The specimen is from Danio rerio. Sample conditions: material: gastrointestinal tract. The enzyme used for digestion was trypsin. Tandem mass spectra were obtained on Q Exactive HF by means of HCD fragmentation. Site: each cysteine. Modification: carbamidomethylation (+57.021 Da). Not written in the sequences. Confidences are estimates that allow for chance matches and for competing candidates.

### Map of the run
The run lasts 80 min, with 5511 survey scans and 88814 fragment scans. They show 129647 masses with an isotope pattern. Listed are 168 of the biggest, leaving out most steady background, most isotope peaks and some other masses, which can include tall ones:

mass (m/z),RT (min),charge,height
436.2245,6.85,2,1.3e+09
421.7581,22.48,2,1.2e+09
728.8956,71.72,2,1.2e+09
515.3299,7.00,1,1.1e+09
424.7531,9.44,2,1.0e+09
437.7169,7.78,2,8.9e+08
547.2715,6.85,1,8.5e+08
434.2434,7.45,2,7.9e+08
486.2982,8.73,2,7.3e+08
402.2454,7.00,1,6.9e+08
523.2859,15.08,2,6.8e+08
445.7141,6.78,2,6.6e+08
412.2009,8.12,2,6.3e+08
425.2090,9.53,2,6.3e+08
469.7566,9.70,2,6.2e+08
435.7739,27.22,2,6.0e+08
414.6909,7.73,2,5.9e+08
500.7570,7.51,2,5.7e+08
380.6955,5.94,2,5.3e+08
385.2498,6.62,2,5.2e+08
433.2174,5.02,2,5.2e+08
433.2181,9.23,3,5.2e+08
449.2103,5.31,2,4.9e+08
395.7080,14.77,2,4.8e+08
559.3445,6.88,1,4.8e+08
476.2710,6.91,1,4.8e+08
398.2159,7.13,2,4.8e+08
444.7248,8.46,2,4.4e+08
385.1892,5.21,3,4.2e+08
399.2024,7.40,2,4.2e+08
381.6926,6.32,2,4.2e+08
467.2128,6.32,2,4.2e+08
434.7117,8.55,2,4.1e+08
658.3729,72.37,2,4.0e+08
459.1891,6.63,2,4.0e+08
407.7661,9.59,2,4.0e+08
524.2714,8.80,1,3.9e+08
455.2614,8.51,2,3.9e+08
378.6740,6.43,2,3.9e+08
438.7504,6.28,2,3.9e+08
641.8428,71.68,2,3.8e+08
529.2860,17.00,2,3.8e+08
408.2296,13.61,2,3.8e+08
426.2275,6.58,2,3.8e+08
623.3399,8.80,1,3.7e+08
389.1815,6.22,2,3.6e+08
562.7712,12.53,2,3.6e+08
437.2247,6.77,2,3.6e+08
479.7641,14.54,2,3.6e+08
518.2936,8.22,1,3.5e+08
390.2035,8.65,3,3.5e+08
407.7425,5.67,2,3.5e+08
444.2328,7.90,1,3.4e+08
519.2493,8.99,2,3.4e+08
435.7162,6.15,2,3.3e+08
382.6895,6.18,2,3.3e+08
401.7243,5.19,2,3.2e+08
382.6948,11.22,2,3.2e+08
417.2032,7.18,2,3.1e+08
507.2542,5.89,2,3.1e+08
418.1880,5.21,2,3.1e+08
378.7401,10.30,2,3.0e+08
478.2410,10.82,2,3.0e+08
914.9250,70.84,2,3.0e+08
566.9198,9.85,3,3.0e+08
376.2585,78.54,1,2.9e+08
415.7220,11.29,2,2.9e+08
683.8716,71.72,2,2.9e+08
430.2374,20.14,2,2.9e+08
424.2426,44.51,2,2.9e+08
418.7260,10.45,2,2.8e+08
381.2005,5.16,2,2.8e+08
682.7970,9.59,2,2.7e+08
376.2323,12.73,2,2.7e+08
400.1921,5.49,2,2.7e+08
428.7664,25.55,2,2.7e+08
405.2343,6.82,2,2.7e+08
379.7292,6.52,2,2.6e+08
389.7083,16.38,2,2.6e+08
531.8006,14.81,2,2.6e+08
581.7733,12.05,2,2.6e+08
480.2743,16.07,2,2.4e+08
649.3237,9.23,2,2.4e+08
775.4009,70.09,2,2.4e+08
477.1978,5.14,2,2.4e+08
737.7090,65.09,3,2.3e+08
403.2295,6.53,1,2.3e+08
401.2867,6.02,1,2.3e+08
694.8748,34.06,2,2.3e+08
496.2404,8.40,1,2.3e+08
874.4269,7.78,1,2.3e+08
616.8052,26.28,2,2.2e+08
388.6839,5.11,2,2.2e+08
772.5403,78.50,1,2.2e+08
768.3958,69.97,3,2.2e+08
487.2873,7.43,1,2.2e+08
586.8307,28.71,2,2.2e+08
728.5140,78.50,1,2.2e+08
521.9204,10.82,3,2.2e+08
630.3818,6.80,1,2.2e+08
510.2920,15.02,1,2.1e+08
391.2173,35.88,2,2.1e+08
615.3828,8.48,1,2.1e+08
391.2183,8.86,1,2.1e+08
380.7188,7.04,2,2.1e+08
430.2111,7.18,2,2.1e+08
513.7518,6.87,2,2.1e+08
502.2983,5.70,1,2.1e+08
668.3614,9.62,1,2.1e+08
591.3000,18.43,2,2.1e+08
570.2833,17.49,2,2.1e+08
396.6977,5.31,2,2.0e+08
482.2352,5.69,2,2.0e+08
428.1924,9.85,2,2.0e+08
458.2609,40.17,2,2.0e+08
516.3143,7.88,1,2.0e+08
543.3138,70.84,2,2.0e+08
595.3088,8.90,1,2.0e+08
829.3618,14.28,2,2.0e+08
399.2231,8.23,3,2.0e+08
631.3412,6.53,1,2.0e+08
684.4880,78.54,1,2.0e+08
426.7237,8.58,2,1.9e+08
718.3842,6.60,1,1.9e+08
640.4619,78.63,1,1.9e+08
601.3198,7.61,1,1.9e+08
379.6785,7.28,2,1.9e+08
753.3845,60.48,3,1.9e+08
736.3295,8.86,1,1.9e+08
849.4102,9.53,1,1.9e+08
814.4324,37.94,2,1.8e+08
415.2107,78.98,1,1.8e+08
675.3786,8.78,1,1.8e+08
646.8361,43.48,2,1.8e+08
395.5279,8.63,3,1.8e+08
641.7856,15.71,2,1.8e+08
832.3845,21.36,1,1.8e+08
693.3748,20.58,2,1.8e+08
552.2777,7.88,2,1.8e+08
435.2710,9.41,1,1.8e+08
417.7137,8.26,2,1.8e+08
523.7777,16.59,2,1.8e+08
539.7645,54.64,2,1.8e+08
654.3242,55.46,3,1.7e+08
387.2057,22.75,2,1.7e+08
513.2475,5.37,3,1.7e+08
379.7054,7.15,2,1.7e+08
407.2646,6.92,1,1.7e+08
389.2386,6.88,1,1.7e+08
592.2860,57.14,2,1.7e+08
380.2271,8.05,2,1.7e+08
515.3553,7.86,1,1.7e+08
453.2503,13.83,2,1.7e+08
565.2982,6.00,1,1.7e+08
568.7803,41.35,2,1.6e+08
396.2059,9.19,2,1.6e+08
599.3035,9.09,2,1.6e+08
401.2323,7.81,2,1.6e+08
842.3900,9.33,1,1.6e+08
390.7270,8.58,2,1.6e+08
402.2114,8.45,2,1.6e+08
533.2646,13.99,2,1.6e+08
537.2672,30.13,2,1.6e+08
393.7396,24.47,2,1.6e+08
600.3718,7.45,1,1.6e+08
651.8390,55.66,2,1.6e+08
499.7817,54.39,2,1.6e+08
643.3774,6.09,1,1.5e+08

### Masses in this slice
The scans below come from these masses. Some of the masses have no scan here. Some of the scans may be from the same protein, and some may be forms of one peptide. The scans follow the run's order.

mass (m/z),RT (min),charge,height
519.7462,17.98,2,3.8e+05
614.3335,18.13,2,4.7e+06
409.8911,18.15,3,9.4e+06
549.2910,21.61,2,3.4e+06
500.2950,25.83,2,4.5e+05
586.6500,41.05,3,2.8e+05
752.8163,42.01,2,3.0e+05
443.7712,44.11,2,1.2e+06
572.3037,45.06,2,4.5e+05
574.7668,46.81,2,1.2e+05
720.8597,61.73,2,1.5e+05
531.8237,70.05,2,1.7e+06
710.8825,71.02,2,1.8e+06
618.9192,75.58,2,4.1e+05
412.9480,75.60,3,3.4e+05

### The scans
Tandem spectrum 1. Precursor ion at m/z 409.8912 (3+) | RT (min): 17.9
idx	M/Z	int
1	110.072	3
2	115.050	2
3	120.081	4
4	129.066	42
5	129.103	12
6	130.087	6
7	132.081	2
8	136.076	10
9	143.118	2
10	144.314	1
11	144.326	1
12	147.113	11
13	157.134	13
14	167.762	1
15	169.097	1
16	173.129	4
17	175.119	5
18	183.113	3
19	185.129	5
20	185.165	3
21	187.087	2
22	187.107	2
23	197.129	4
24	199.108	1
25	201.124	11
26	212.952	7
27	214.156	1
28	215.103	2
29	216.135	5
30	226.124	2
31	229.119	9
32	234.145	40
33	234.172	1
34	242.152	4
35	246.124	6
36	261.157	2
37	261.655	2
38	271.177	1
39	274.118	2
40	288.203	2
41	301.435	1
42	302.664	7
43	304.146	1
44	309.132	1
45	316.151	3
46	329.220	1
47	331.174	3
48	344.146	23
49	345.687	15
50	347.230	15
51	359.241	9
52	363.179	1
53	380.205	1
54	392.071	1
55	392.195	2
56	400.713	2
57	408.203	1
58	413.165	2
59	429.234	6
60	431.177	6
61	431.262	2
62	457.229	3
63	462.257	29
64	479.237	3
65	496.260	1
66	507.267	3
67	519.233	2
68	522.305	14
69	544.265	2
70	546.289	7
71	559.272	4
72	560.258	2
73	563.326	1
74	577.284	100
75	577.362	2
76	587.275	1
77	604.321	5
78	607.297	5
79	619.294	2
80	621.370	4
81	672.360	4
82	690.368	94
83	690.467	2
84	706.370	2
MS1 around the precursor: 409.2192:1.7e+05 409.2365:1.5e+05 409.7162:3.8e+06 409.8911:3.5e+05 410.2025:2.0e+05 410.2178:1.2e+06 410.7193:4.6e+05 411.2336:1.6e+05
Likeliest peptide: GGGHVAQVYAIR
Match probability: 90%
Protein: Small ribosomal subunit protein uS9 (rps16, Q1LWH1)
Labelled peaks:
H immonium 110.072
b2 115.050
Y immonium 136.076
y1 175.119
y4^2 261.655
y2-NH3 271.177
y2 288.203
b4 309.132
y3 359.241
a5 380.205
b5 408.203
b6 479.237
y4 522.305
b7 607.297
y5 621.370
b8 706.370

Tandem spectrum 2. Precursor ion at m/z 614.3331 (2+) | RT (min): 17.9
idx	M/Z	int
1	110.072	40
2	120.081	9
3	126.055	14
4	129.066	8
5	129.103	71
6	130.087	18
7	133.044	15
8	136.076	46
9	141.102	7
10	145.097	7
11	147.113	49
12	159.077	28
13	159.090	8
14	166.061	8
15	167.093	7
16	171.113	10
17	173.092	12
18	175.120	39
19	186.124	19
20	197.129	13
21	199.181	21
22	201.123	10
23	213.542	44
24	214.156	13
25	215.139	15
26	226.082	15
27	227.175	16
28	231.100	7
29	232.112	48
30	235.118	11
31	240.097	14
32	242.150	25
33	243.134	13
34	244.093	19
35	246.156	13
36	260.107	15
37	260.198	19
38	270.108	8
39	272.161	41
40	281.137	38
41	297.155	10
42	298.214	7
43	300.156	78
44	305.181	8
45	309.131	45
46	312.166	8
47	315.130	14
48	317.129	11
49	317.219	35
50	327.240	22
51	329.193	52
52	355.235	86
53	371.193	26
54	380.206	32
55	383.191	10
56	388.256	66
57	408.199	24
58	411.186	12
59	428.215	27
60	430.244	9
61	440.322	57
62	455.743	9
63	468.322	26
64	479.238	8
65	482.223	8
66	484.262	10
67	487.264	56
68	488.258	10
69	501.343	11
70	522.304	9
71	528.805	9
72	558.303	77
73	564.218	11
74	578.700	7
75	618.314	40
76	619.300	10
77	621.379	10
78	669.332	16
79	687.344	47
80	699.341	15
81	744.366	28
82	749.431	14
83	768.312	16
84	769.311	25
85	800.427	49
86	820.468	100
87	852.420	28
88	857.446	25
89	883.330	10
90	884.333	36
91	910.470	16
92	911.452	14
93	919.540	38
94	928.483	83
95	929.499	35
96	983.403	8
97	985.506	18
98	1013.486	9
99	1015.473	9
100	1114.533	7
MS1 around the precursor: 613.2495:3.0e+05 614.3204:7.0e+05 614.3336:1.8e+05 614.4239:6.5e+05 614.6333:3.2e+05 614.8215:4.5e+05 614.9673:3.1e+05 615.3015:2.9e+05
The same neutral mass as scan 1, at another charge and at about the same time. Recurring here: scan 1's b4, b5, b6, y1, y4 and y5.
Likeliest peptide: GGGHVAQVYAIR
Match probability: 99%
Protein: Small ribosomal subunit protein uS9 (rps16, Q1LWH1)
Labelled peaks:
H immonium 110.072
Y immonium 136.076
y1 175.120
a4 281.137
b4 309.131
a5 380.206
b5 408.199
b6 479.238
y4 522.304
y9^2 528.805
y5 621.379
y6 749.431
y7 820.468
y8 919.540

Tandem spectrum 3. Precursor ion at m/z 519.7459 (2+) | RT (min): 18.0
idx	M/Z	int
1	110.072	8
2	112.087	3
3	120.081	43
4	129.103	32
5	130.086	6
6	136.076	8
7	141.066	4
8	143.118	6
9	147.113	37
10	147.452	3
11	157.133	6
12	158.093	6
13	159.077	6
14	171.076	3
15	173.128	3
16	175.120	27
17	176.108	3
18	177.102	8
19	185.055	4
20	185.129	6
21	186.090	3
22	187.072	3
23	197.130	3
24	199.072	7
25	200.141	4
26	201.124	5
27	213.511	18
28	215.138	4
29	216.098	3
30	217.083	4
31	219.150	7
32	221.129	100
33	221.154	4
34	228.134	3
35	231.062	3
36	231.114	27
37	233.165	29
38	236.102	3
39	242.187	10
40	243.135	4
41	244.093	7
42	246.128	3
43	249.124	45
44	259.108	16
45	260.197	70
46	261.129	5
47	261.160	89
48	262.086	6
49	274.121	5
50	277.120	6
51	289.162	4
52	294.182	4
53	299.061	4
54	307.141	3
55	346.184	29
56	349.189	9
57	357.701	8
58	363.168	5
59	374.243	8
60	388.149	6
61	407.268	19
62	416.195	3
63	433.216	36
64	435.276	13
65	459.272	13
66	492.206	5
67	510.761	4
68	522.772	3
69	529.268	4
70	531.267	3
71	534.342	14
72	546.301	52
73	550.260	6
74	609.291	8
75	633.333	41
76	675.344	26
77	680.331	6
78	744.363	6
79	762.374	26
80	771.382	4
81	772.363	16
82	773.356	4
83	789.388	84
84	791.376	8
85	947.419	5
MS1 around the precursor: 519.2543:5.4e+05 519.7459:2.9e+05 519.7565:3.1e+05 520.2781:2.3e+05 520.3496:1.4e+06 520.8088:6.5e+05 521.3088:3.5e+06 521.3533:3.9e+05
Likeliest peptide: EFESSLGNR
Match probability: 99%
Protein: Carnitine O-palmitoyltransferase 1, liver isoform (LOC100333227, A0AC58ISI1)
Labelled peaks:
R-NH3 immonium 112.087
F immonium 120.081
y1-NH3 158.093
y1 175.120
a2 249.124
b2-H2O 259.108
b2 277.120
y2 289.162
y3 346.184
b3-H2O 388.149
y4 459.272
y5 546.301
y6 633.333
y7-H2O 744.363
y7 762.374

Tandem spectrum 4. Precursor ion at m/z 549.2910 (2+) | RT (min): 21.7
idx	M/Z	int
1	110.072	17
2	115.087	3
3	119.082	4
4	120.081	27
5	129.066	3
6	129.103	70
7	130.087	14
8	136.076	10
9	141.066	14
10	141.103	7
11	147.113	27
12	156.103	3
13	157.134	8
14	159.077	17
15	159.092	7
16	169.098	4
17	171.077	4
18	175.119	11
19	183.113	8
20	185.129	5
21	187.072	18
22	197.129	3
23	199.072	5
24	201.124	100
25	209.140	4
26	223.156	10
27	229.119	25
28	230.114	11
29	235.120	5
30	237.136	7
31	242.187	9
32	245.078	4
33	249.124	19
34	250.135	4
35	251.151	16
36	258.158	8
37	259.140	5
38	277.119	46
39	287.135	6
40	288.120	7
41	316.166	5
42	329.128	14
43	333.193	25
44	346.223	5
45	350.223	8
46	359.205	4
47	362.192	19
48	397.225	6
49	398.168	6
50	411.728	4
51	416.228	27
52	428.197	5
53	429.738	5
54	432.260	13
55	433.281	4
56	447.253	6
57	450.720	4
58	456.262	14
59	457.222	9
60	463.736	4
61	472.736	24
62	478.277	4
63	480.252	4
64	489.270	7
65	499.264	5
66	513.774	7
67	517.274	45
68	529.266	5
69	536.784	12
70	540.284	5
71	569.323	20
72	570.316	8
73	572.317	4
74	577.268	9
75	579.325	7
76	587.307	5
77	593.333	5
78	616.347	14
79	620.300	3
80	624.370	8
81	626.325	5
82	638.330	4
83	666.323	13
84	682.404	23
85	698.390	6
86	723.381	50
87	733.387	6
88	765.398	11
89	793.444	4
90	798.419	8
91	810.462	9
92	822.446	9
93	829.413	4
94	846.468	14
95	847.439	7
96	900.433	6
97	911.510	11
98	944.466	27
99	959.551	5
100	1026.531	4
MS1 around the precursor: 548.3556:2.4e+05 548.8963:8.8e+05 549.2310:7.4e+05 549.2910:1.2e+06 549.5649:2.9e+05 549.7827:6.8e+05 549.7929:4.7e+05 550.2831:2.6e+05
Likeliest peptide: ADTQIHVWK
Match probability: 99%
Protein: Beta-hexosaminidase (hexb, A0A8M2BJ34)
Labelled peaks:
H immonium 110.072
y1-H2O 129.103
y1-NH3 130.087
y1 147.113
a2 159.077
W immonium 159.092
b2 187.072
b3 288.120
y2-NH3 316.166
y2 333.193
y6-NH3^2 397.225
b4-H2O 398.168
y3 432.260
y7-H2O^2 447.253
y7^2 456.262
internal QIHV 478.277
y8^2 513.774
b5 529.266
precursor-H2O^2 540.284
y4 569.323
a6 638.330
b6 666.323
y5 682.404
b7 765.398
y6-NH3 793.444
y6 810.462
y7 911.510
y8 1026.531
Likely co-fragmented peptide: FEVPHENVK, charge 2, m/z 549.78; its peaks: b2 277.119, y4 489.270, y5 626.325, y6 723.381, y7 822.446

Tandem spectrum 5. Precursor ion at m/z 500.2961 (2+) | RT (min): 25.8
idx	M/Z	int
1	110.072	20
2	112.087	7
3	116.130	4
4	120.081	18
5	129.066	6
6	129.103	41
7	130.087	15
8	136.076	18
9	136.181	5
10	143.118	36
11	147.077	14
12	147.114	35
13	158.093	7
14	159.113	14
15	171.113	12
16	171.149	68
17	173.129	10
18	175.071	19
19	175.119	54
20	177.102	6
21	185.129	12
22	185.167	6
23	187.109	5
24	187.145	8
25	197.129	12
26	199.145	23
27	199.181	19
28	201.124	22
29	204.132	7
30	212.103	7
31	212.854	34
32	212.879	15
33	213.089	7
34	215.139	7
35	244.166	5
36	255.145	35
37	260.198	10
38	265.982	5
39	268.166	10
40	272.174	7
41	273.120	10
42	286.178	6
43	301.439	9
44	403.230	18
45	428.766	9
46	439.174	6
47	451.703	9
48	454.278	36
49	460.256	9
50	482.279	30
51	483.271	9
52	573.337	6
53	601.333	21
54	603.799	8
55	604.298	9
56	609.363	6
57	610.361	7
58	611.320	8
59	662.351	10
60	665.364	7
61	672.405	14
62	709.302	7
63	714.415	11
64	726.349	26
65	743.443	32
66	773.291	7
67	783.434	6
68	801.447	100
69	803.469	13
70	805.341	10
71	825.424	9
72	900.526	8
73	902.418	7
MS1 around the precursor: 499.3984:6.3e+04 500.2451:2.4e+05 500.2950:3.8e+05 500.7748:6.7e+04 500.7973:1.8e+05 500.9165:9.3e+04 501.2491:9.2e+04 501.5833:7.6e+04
Likeliest peptide: VVSLTPVER
Match probability: 99%
Protein: Utrophin isoform X1 (utrn, A0AC58INB8)
Labelled peaks:
R-NH3 immonium 112.087
y1-NH3 158.093
a2 171.149
y1 175.119
b2 199.145
b3-H2O 268.166
b3 286.178
y3 403.230
y4-H2O 482.279
y5 601.333
y6 714.415
y7-H2O 783.434
y7 801.447
y8 900.526

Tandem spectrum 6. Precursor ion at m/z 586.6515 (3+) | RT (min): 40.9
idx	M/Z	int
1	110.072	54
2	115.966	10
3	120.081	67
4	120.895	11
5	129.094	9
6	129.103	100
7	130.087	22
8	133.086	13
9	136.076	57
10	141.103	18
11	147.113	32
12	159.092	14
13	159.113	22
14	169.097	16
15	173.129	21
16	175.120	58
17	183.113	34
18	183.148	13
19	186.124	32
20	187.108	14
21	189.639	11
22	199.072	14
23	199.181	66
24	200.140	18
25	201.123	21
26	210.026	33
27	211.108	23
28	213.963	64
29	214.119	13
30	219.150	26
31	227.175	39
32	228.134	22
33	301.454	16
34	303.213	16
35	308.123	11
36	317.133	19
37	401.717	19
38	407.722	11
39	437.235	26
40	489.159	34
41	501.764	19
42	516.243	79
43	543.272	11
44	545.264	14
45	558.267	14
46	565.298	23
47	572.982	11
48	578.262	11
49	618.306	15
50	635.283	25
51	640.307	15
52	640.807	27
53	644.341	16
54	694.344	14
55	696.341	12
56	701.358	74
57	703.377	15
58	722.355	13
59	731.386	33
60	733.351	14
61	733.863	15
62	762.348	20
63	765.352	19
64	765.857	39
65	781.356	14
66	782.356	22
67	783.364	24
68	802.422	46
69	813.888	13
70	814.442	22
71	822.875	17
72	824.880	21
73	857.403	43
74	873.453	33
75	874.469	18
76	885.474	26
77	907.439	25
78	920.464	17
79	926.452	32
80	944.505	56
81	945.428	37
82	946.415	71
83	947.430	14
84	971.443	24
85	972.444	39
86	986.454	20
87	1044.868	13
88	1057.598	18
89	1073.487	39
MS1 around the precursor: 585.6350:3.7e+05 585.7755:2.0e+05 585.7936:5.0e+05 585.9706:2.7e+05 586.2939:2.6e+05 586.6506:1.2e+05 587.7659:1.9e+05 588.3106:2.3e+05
Likeliest peptide: RLCSTLAAALGKPEDR
Match probability: 99%
Protein: D-dopachrome decarboxylase (ddt, Q6IQL4)
Labelled peaks:
y1 175.120
internal AAA 214.119
b7^2 401.717
y7^2 407.722
b8^2 437.235
y4 516.243
b5 618.306
y5 644.341
y6 701.358
b6 731.386
b7 802.422
y7 814.442
b8 873.453
y8 885.474
b9 944.505
b10 1057.598

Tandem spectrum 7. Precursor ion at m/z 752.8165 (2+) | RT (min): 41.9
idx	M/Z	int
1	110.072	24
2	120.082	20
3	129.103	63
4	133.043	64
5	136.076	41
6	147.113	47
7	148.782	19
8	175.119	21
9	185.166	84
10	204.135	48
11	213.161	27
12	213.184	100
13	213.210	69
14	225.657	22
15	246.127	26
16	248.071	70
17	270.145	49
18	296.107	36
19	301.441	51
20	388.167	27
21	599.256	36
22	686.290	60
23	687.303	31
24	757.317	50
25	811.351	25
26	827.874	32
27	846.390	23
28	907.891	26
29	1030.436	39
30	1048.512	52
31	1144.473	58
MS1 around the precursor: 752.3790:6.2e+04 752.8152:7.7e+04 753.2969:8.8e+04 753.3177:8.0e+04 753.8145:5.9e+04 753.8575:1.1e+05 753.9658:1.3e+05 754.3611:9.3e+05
Likeliest peptide: SCLNCLASYCEK
Match probability: 99%
Protein: FinTRIM family, member 82 (ftr82, Q08CC1)
Labelled peaks:
y1-H2O 129.103
C(cam) immonium 133.043
Y immonium 136.076
y1 147.113
b2 248.071
internal CLN 388.167
y4 599.256
y5 686.290
y6 757.317
y8 1030.436
y9 1144.473

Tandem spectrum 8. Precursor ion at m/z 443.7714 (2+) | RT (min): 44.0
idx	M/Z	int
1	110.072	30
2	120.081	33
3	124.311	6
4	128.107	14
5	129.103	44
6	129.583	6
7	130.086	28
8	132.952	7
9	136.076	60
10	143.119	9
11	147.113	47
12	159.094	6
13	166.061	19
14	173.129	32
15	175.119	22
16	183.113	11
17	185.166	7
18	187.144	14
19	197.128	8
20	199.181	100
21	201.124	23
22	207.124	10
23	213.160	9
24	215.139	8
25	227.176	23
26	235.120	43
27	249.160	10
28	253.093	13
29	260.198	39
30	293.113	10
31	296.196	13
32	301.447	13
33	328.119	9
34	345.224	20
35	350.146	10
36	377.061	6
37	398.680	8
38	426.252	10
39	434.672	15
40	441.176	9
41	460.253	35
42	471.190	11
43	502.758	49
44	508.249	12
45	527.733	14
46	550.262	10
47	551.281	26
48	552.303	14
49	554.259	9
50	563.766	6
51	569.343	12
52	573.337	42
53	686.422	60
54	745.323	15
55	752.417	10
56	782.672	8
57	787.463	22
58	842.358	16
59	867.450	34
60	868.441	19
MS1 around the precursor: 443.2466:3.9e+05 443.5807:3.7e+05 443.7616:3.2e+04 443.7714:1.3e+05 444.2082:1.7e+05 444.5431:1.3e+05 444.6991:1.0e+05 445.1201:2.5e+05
Likeliest peptide: VTLLDVAR
Match probability: 98%
Protein: Rab3 GTPase-activating protein non-catalytic subunit isoform X1 (rab3gap2, A0A8M6YTS4)
Labelled peaks:
a2 173.129
y1 175.119
b2-H2O 183.113
b2 201.124
b3-H2O 296.196
y3 345.224
y4 460.253
y5 573.337
y6 686.422
y7 787.463

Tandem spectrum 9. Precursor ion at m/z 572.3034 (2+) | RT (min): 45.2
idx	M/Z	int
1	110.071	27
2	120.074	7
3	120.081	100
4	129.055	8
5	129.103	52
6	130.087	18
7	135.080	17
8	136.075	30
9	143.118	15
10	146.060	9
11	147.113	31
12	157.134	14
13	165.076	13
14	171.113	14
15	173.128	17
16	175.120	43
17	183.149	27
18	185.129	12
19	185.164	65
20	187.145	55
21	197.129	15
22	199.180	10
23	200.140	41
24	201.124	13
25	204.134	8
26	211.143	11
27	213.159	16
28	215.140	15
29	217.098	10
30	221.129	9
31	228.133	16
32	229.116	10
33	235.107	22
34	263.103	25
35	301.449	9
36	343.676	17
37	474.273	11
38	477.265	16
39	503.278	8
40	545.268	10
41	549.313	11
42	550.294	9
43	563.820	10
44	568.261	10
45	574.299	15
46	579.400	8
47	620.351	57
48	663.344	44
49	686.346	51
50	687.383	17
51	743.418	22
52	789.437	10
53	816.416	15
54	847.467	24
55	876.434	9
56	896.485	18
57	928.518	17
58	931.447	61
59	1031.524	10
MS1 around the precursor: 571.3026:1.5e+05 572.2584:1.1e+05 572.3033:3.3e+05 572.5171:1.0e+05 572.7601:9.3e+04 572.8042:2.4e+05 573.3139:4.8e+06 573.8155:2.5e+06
Likeliest peptide: LVDELGNLDR
Match probability: 85%
Protein: FinTRIM family, member 82 (ftr82, Q08CC1)
Labelled peaks:
y1 175.120
a2 185.164
b2 213.159
y5 574.299
y6 687.383
y7 816.416
y8 931.447

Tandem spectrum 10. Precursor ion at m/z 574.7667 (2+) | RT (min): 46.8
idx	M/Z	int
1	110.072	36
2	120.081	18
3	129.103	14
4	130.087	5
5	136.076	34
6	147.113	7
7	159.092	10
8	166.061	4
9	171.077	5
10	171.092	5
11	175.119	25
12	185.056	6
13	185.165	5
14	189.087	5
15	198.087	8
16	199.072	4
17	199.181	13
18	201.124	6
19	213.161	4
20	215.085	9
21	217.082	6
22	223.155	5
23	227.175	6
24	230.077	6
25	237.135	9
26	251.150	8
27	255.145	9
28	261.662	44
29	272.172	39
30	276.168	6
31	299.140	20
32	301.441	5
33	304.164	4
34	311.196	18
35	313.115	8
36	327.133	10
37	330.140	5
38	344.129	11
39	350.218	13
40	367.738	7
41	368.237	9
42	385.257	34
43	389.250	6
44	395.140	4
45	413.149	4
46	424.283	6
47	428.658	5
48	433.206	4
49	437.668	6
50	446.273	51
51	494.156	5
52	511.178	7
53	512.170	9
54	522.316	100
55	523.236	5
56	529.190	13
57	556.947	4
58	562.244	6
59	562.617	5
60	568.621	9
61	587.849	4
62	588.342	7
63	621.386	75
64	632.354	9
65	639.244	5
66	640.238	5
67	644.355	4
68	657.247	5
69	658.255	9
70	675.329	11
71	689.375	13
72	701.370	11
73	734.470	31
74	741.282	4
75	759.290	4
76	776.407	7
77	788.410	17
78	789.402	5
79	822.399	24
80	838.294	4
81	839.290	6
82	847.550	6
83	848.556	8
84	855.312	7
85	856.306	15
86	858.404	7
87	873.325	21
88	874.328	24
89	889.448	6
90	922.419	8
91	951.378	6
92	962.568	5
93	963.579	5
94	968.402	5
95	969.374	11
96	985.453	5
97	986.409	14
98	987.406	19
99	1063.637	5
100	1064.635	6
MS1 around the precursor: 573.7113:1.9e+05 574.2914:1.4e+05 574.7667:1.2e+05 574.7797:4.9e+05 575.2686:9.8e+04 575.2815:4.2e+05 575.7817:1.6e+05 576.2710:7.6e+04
Likeliest peptide: YYFIEEER
Match probability: 90%
Protein: Integral membrane protein 2 (itm2ba, Q803H7)
Labelled peaks:
F immonium 120.081
Y immonium 136.076
y1 175.119
a2 299.140
y2 304.164
b2 327.133
y3 433.206
y4 562.244
y5 675.329
y6 822.399
y7 985.453

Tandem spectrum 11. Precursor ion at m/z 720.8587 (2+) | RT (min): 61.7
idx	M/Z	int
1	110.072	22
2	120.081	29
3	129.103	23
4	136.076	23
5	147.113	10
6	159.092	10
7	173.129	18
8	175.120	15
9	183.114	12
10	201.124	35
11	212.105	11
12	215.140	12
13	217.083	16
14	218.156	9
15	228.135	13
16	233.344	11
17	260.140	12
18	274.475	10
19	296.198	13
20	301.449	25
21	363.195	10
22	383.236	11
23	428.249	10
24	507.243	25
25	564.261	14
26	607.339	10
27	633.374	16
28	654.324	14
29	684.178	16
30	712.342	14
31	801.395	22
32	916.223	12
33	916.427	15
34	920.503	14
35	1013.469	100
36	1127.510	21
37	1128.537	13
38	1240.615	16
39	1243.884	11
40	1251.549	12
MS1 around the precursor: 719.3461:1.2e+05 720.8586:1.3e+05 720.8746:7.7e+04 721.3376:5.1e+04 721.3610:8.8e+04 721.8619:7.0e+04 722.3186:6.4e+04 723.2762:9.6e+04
Likeliest peptide: VTLNPDFSFSSAR
Match probability: 99%
Protein: FinTRIM family, member 82 (ftr82, Q08CC1)
Labelled peaks:
F immonium 120.081
a2 173.129
y1 175.120
b2-H2O 183.114
b2 201.124
internal NP 212.105
internal TL 215.140
internal LN 228.135
b3-H2O 296.198
b4 428.249
y9^2 507.243
y10^2 564.261
y6 654.324
precursor-NH3^2 712.342
y7 801.395
y8 916.427
y9 1013.469
y10 1127.510
y11 1240.615

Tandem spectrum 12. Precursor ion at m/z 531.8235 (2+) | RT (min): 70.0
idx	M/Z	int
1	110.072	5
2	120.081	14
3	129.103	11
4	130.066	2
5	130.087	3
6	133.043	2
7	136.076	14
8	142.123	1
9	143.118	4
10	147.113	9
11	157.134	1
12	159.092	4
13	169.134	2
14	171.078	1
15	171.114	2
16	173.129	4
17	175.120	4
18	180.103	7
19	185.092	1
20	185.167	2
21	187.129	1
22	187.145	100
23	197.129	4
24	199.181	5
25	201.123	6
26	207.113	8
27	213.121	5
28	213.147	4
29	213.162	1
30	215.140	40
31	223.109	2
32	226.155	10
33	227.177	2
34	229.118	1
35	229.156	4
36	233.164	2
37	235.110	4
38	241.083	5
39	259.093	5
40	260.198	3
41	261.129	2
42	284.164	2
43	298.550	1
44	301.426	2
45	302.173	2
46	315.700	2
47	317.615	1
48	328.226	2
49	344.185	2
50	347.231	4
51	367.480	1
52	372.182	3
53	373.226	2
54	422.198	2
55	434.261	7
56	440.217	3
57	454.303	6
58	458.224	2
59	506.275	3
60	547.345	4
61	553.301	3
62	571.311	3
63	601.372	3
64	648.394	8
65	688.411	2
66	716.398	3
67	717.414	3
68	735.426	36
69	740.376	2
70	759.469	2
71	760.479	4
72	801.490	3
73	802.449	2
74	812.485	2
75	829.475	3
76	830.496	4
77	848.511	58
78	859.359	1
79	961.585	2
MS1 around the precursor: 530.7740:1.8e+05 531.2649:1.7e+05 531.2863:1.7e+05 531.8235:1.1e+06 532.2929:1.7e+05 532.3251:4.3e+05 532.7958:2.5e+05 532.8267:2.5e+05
Likeliest peptide: TLLSTLSSIK
Match probability: 99%
Protein: Rab3 GTPase-activating protein non-catalytic subunit isoform X1 (rab3gap2, A0A8M6YTS4)
Labelled peaks:
y1-H2O 129.103
y1-NH3 130.087
y1 147.113
internal LS-CO 173.129
a2 187.145
b2-H2O 197.129
internal LL-CO 199.181
internal LS 201.123
b2 215.140
internal LL 227.177
y2 260.198
internal LST 302.173
y6-H2O^2 315.700
b3 328.226
y3 347.231
y4 434.261
y5 547.345
y6 648.394
y7-H2O 717.414
y7 735.426
y8-H2O 830.496
y8 848.511
y9 961.585

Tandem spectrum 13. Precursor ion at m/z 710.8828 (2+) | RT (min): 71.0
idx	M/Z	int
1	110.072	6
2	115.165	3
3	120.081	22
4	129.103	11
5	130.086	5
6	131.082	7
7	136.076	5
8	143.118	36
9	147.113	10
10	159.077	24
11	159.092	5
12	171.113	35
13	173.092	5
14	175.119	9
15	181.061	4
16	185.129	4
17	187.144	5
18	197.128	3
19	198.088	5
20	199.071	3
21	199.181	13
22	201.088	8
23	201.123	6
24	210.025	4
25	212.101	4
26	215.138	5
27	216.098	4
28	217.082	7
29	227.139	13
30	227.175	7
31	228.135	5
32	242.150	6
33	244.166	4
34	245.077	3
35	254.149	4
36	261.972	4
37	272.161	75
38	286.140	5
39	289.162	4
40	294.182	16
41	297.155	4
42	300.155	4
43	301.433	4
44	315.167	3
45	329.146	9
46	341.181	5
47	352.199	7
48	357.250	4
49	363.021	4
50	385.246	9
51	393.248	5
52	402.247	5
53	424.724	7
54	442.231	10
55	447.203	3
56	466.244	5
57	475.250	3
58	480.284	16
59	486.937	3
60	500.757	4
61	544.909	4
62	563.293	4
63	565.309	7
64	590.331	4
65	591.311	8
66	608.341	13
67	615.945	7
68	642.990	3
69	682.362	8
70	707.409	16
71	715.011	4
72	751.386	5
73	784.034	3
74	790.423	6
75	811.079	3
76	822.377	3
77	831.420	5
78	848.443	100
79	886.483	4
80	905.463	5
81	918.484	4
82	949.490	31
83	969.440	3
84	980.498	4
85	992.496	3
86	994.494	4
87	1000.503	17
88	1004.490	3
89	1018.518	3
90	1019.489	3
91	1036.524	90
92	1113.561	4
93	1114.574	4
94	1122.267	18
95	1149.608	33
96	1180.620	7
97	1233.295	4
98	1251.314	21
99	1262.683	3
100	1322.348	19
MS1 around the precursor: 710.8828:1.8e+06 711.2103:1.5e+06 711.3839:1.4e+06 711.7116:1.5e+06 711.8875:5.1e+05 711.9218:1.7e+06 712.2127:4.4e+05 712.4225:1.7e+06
Likeliest peptide: SALLSTPWYLNR
Match probability: 99%
Protein: Beta-hexosaminidase (hexb, A0A8M2BJ34)
Labelled peaks:
a2 131.082
Y immonium 136.076
b2 159.077
W immonium 159.092
y1 175.119
internal AL 185.129
internal LL-CO 199.181
internal LS 201.123
internal LL 227.175
internal LN 228.135
a3 244.166
b3-H2O 254.149
b3 272.161
internal STP 286.140
y2 289.162
a4 357.250
b4 385.246
y3 402.247
y6^2 424.724
internal PWY 447.203
y7-H2O^2 466.244
y7^2 475.250
y4 565.309
y5 751.386
y6-NH3 831.420
y6 848.443
y7 949.490
y8-H2O 1018.518
y8-NH3 1019.489
y8 1036.524
y9 1149.608
y10 1262.683

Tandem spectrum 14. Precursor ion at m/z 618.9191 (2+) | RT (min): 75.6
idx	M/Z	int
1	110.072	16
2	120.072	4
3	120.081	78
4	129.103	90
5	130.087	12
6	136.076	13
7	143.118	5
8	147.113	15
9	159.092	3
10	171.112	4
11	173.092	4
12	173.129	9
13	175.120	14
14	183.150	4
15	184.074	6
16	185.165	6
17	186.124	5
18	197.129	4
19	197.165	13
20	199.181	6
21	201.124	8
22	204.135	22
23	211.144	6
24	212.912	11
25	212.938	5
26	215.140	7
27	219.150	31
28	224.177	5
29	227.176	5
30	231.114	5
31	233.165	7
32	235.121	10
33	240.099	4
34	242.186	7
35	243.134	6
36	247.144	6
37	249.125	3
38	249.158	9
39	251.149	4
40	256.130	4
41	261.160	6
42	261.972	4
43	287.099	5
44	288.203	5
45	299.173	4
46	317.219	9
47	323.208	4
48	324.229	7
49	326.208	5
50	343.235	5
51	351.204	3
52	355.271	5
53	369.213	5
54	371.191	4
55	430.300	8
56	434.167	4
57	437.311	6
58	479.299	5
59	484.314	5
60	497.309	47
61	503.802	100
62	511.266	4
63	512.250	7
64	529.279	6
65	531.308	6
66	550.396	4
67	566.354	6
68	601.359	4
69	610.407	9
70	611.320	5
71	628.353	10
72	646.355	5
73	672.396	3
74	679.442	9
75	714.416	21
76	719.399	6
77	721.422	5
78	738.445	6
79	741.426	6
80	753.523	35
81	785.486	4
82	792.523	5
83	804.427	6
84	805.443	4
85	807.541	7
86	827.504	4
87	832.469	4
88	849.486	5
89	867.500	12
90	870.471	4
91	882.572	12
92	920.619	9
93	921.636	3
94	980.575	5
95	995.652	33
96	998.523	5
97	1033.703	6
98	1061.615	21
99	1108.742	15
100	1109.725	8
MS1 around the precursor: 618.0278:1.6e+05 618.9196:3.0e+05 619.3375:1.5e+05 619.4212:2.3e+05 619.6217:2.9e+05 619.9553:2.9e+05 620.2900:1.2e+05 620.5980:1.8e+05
Likeliest peptide: KLLEPLLLLGK
Match probability: 99%
Protein: Small ribosomal subunit protein uS9 (rps16, Q1LWH1)
Labelled peaks:
y1-H2O 129.103
y1-NH3 130.087
y1 147.113
y2-H2O 186.124
y2 204.135
b2-H2O 224.177
b2 242.186
y3 317.219
internal PLL 324.229
b3 355.271
y4 430.300
internal PLLL 437.311
b4 484.314
internal PLLLL 550.396
precursor-NH3^2 610.407
y7 753.523
b7 807.541
y8 882.572
b8 920.619
y9 995.652
b9 1033.703
y10 1108.742

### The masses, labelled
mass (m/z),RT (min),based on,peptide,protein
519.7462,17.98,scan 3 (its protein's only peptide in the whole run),EFESSLGNR,"Carnitine O-palmitoyltransferase 1, liver isoform (A0AC58ISI1) (rests on one peptide)"
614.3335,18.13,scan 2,GGGHVAQVYAIR,rps16
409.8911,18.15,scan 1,GGGHVAQVYAIR,rps16
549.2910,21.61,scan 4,ADTQIHVWK,hexb
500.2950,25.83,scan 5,VVSLTPVER,utrn
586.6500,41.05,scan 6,RLCSTLAAALGKPEDR,ddt
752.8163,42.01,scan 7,SCLNCLASYCEK,ftr82
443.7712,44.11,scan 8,VTLLDVAR,rab3gap2
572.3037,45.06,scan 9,LVDELGNLDR,ftr82
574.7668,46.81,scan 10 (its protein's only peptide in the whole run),YYFIEEER,itm2ba (rests on one peptide)
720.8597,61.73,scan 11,VTLNPDFSFSSAR,ftr82
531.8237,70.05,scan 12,TLLSTLSSIK,rab3gap2
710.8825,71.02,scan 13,SALLSTPWYLNR,hexb
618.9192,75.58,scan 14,KLLEPLLLLGK,rps16
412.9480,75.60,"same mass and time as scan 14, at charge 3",KLLEPLLLLGK,rps16

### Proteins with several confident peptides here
- Scans 1, 2 and 14: 2 peptides of Small ribosomal subunit protein uS9 (rps16, Q1LWH1). These scans cover residues 50-60 and 74-85 of its 146 residues.
- Scans 4 and 13: 2 peptides of Beta-hexosaminidase (hexb, A0A8M2BJ34). These scans cover residues 400-408 and 426-437 of its 542 residues.
- Scans 7, 9 and 11: 3 peptides of FinTRIM family, member 82 (ftr82, Q08CC1). These scans cover residues 113-124, 140-149 and 322-334 of its 573 residues.
- Scans 8 and 12: 2 peptides of Rab3 GTPase-activating protein non-catalytic subunit isoform X1 (rab3gap2, A0A8M6YTS4). These scans cover residues 408-415 and 784-793 of its 1360 residues.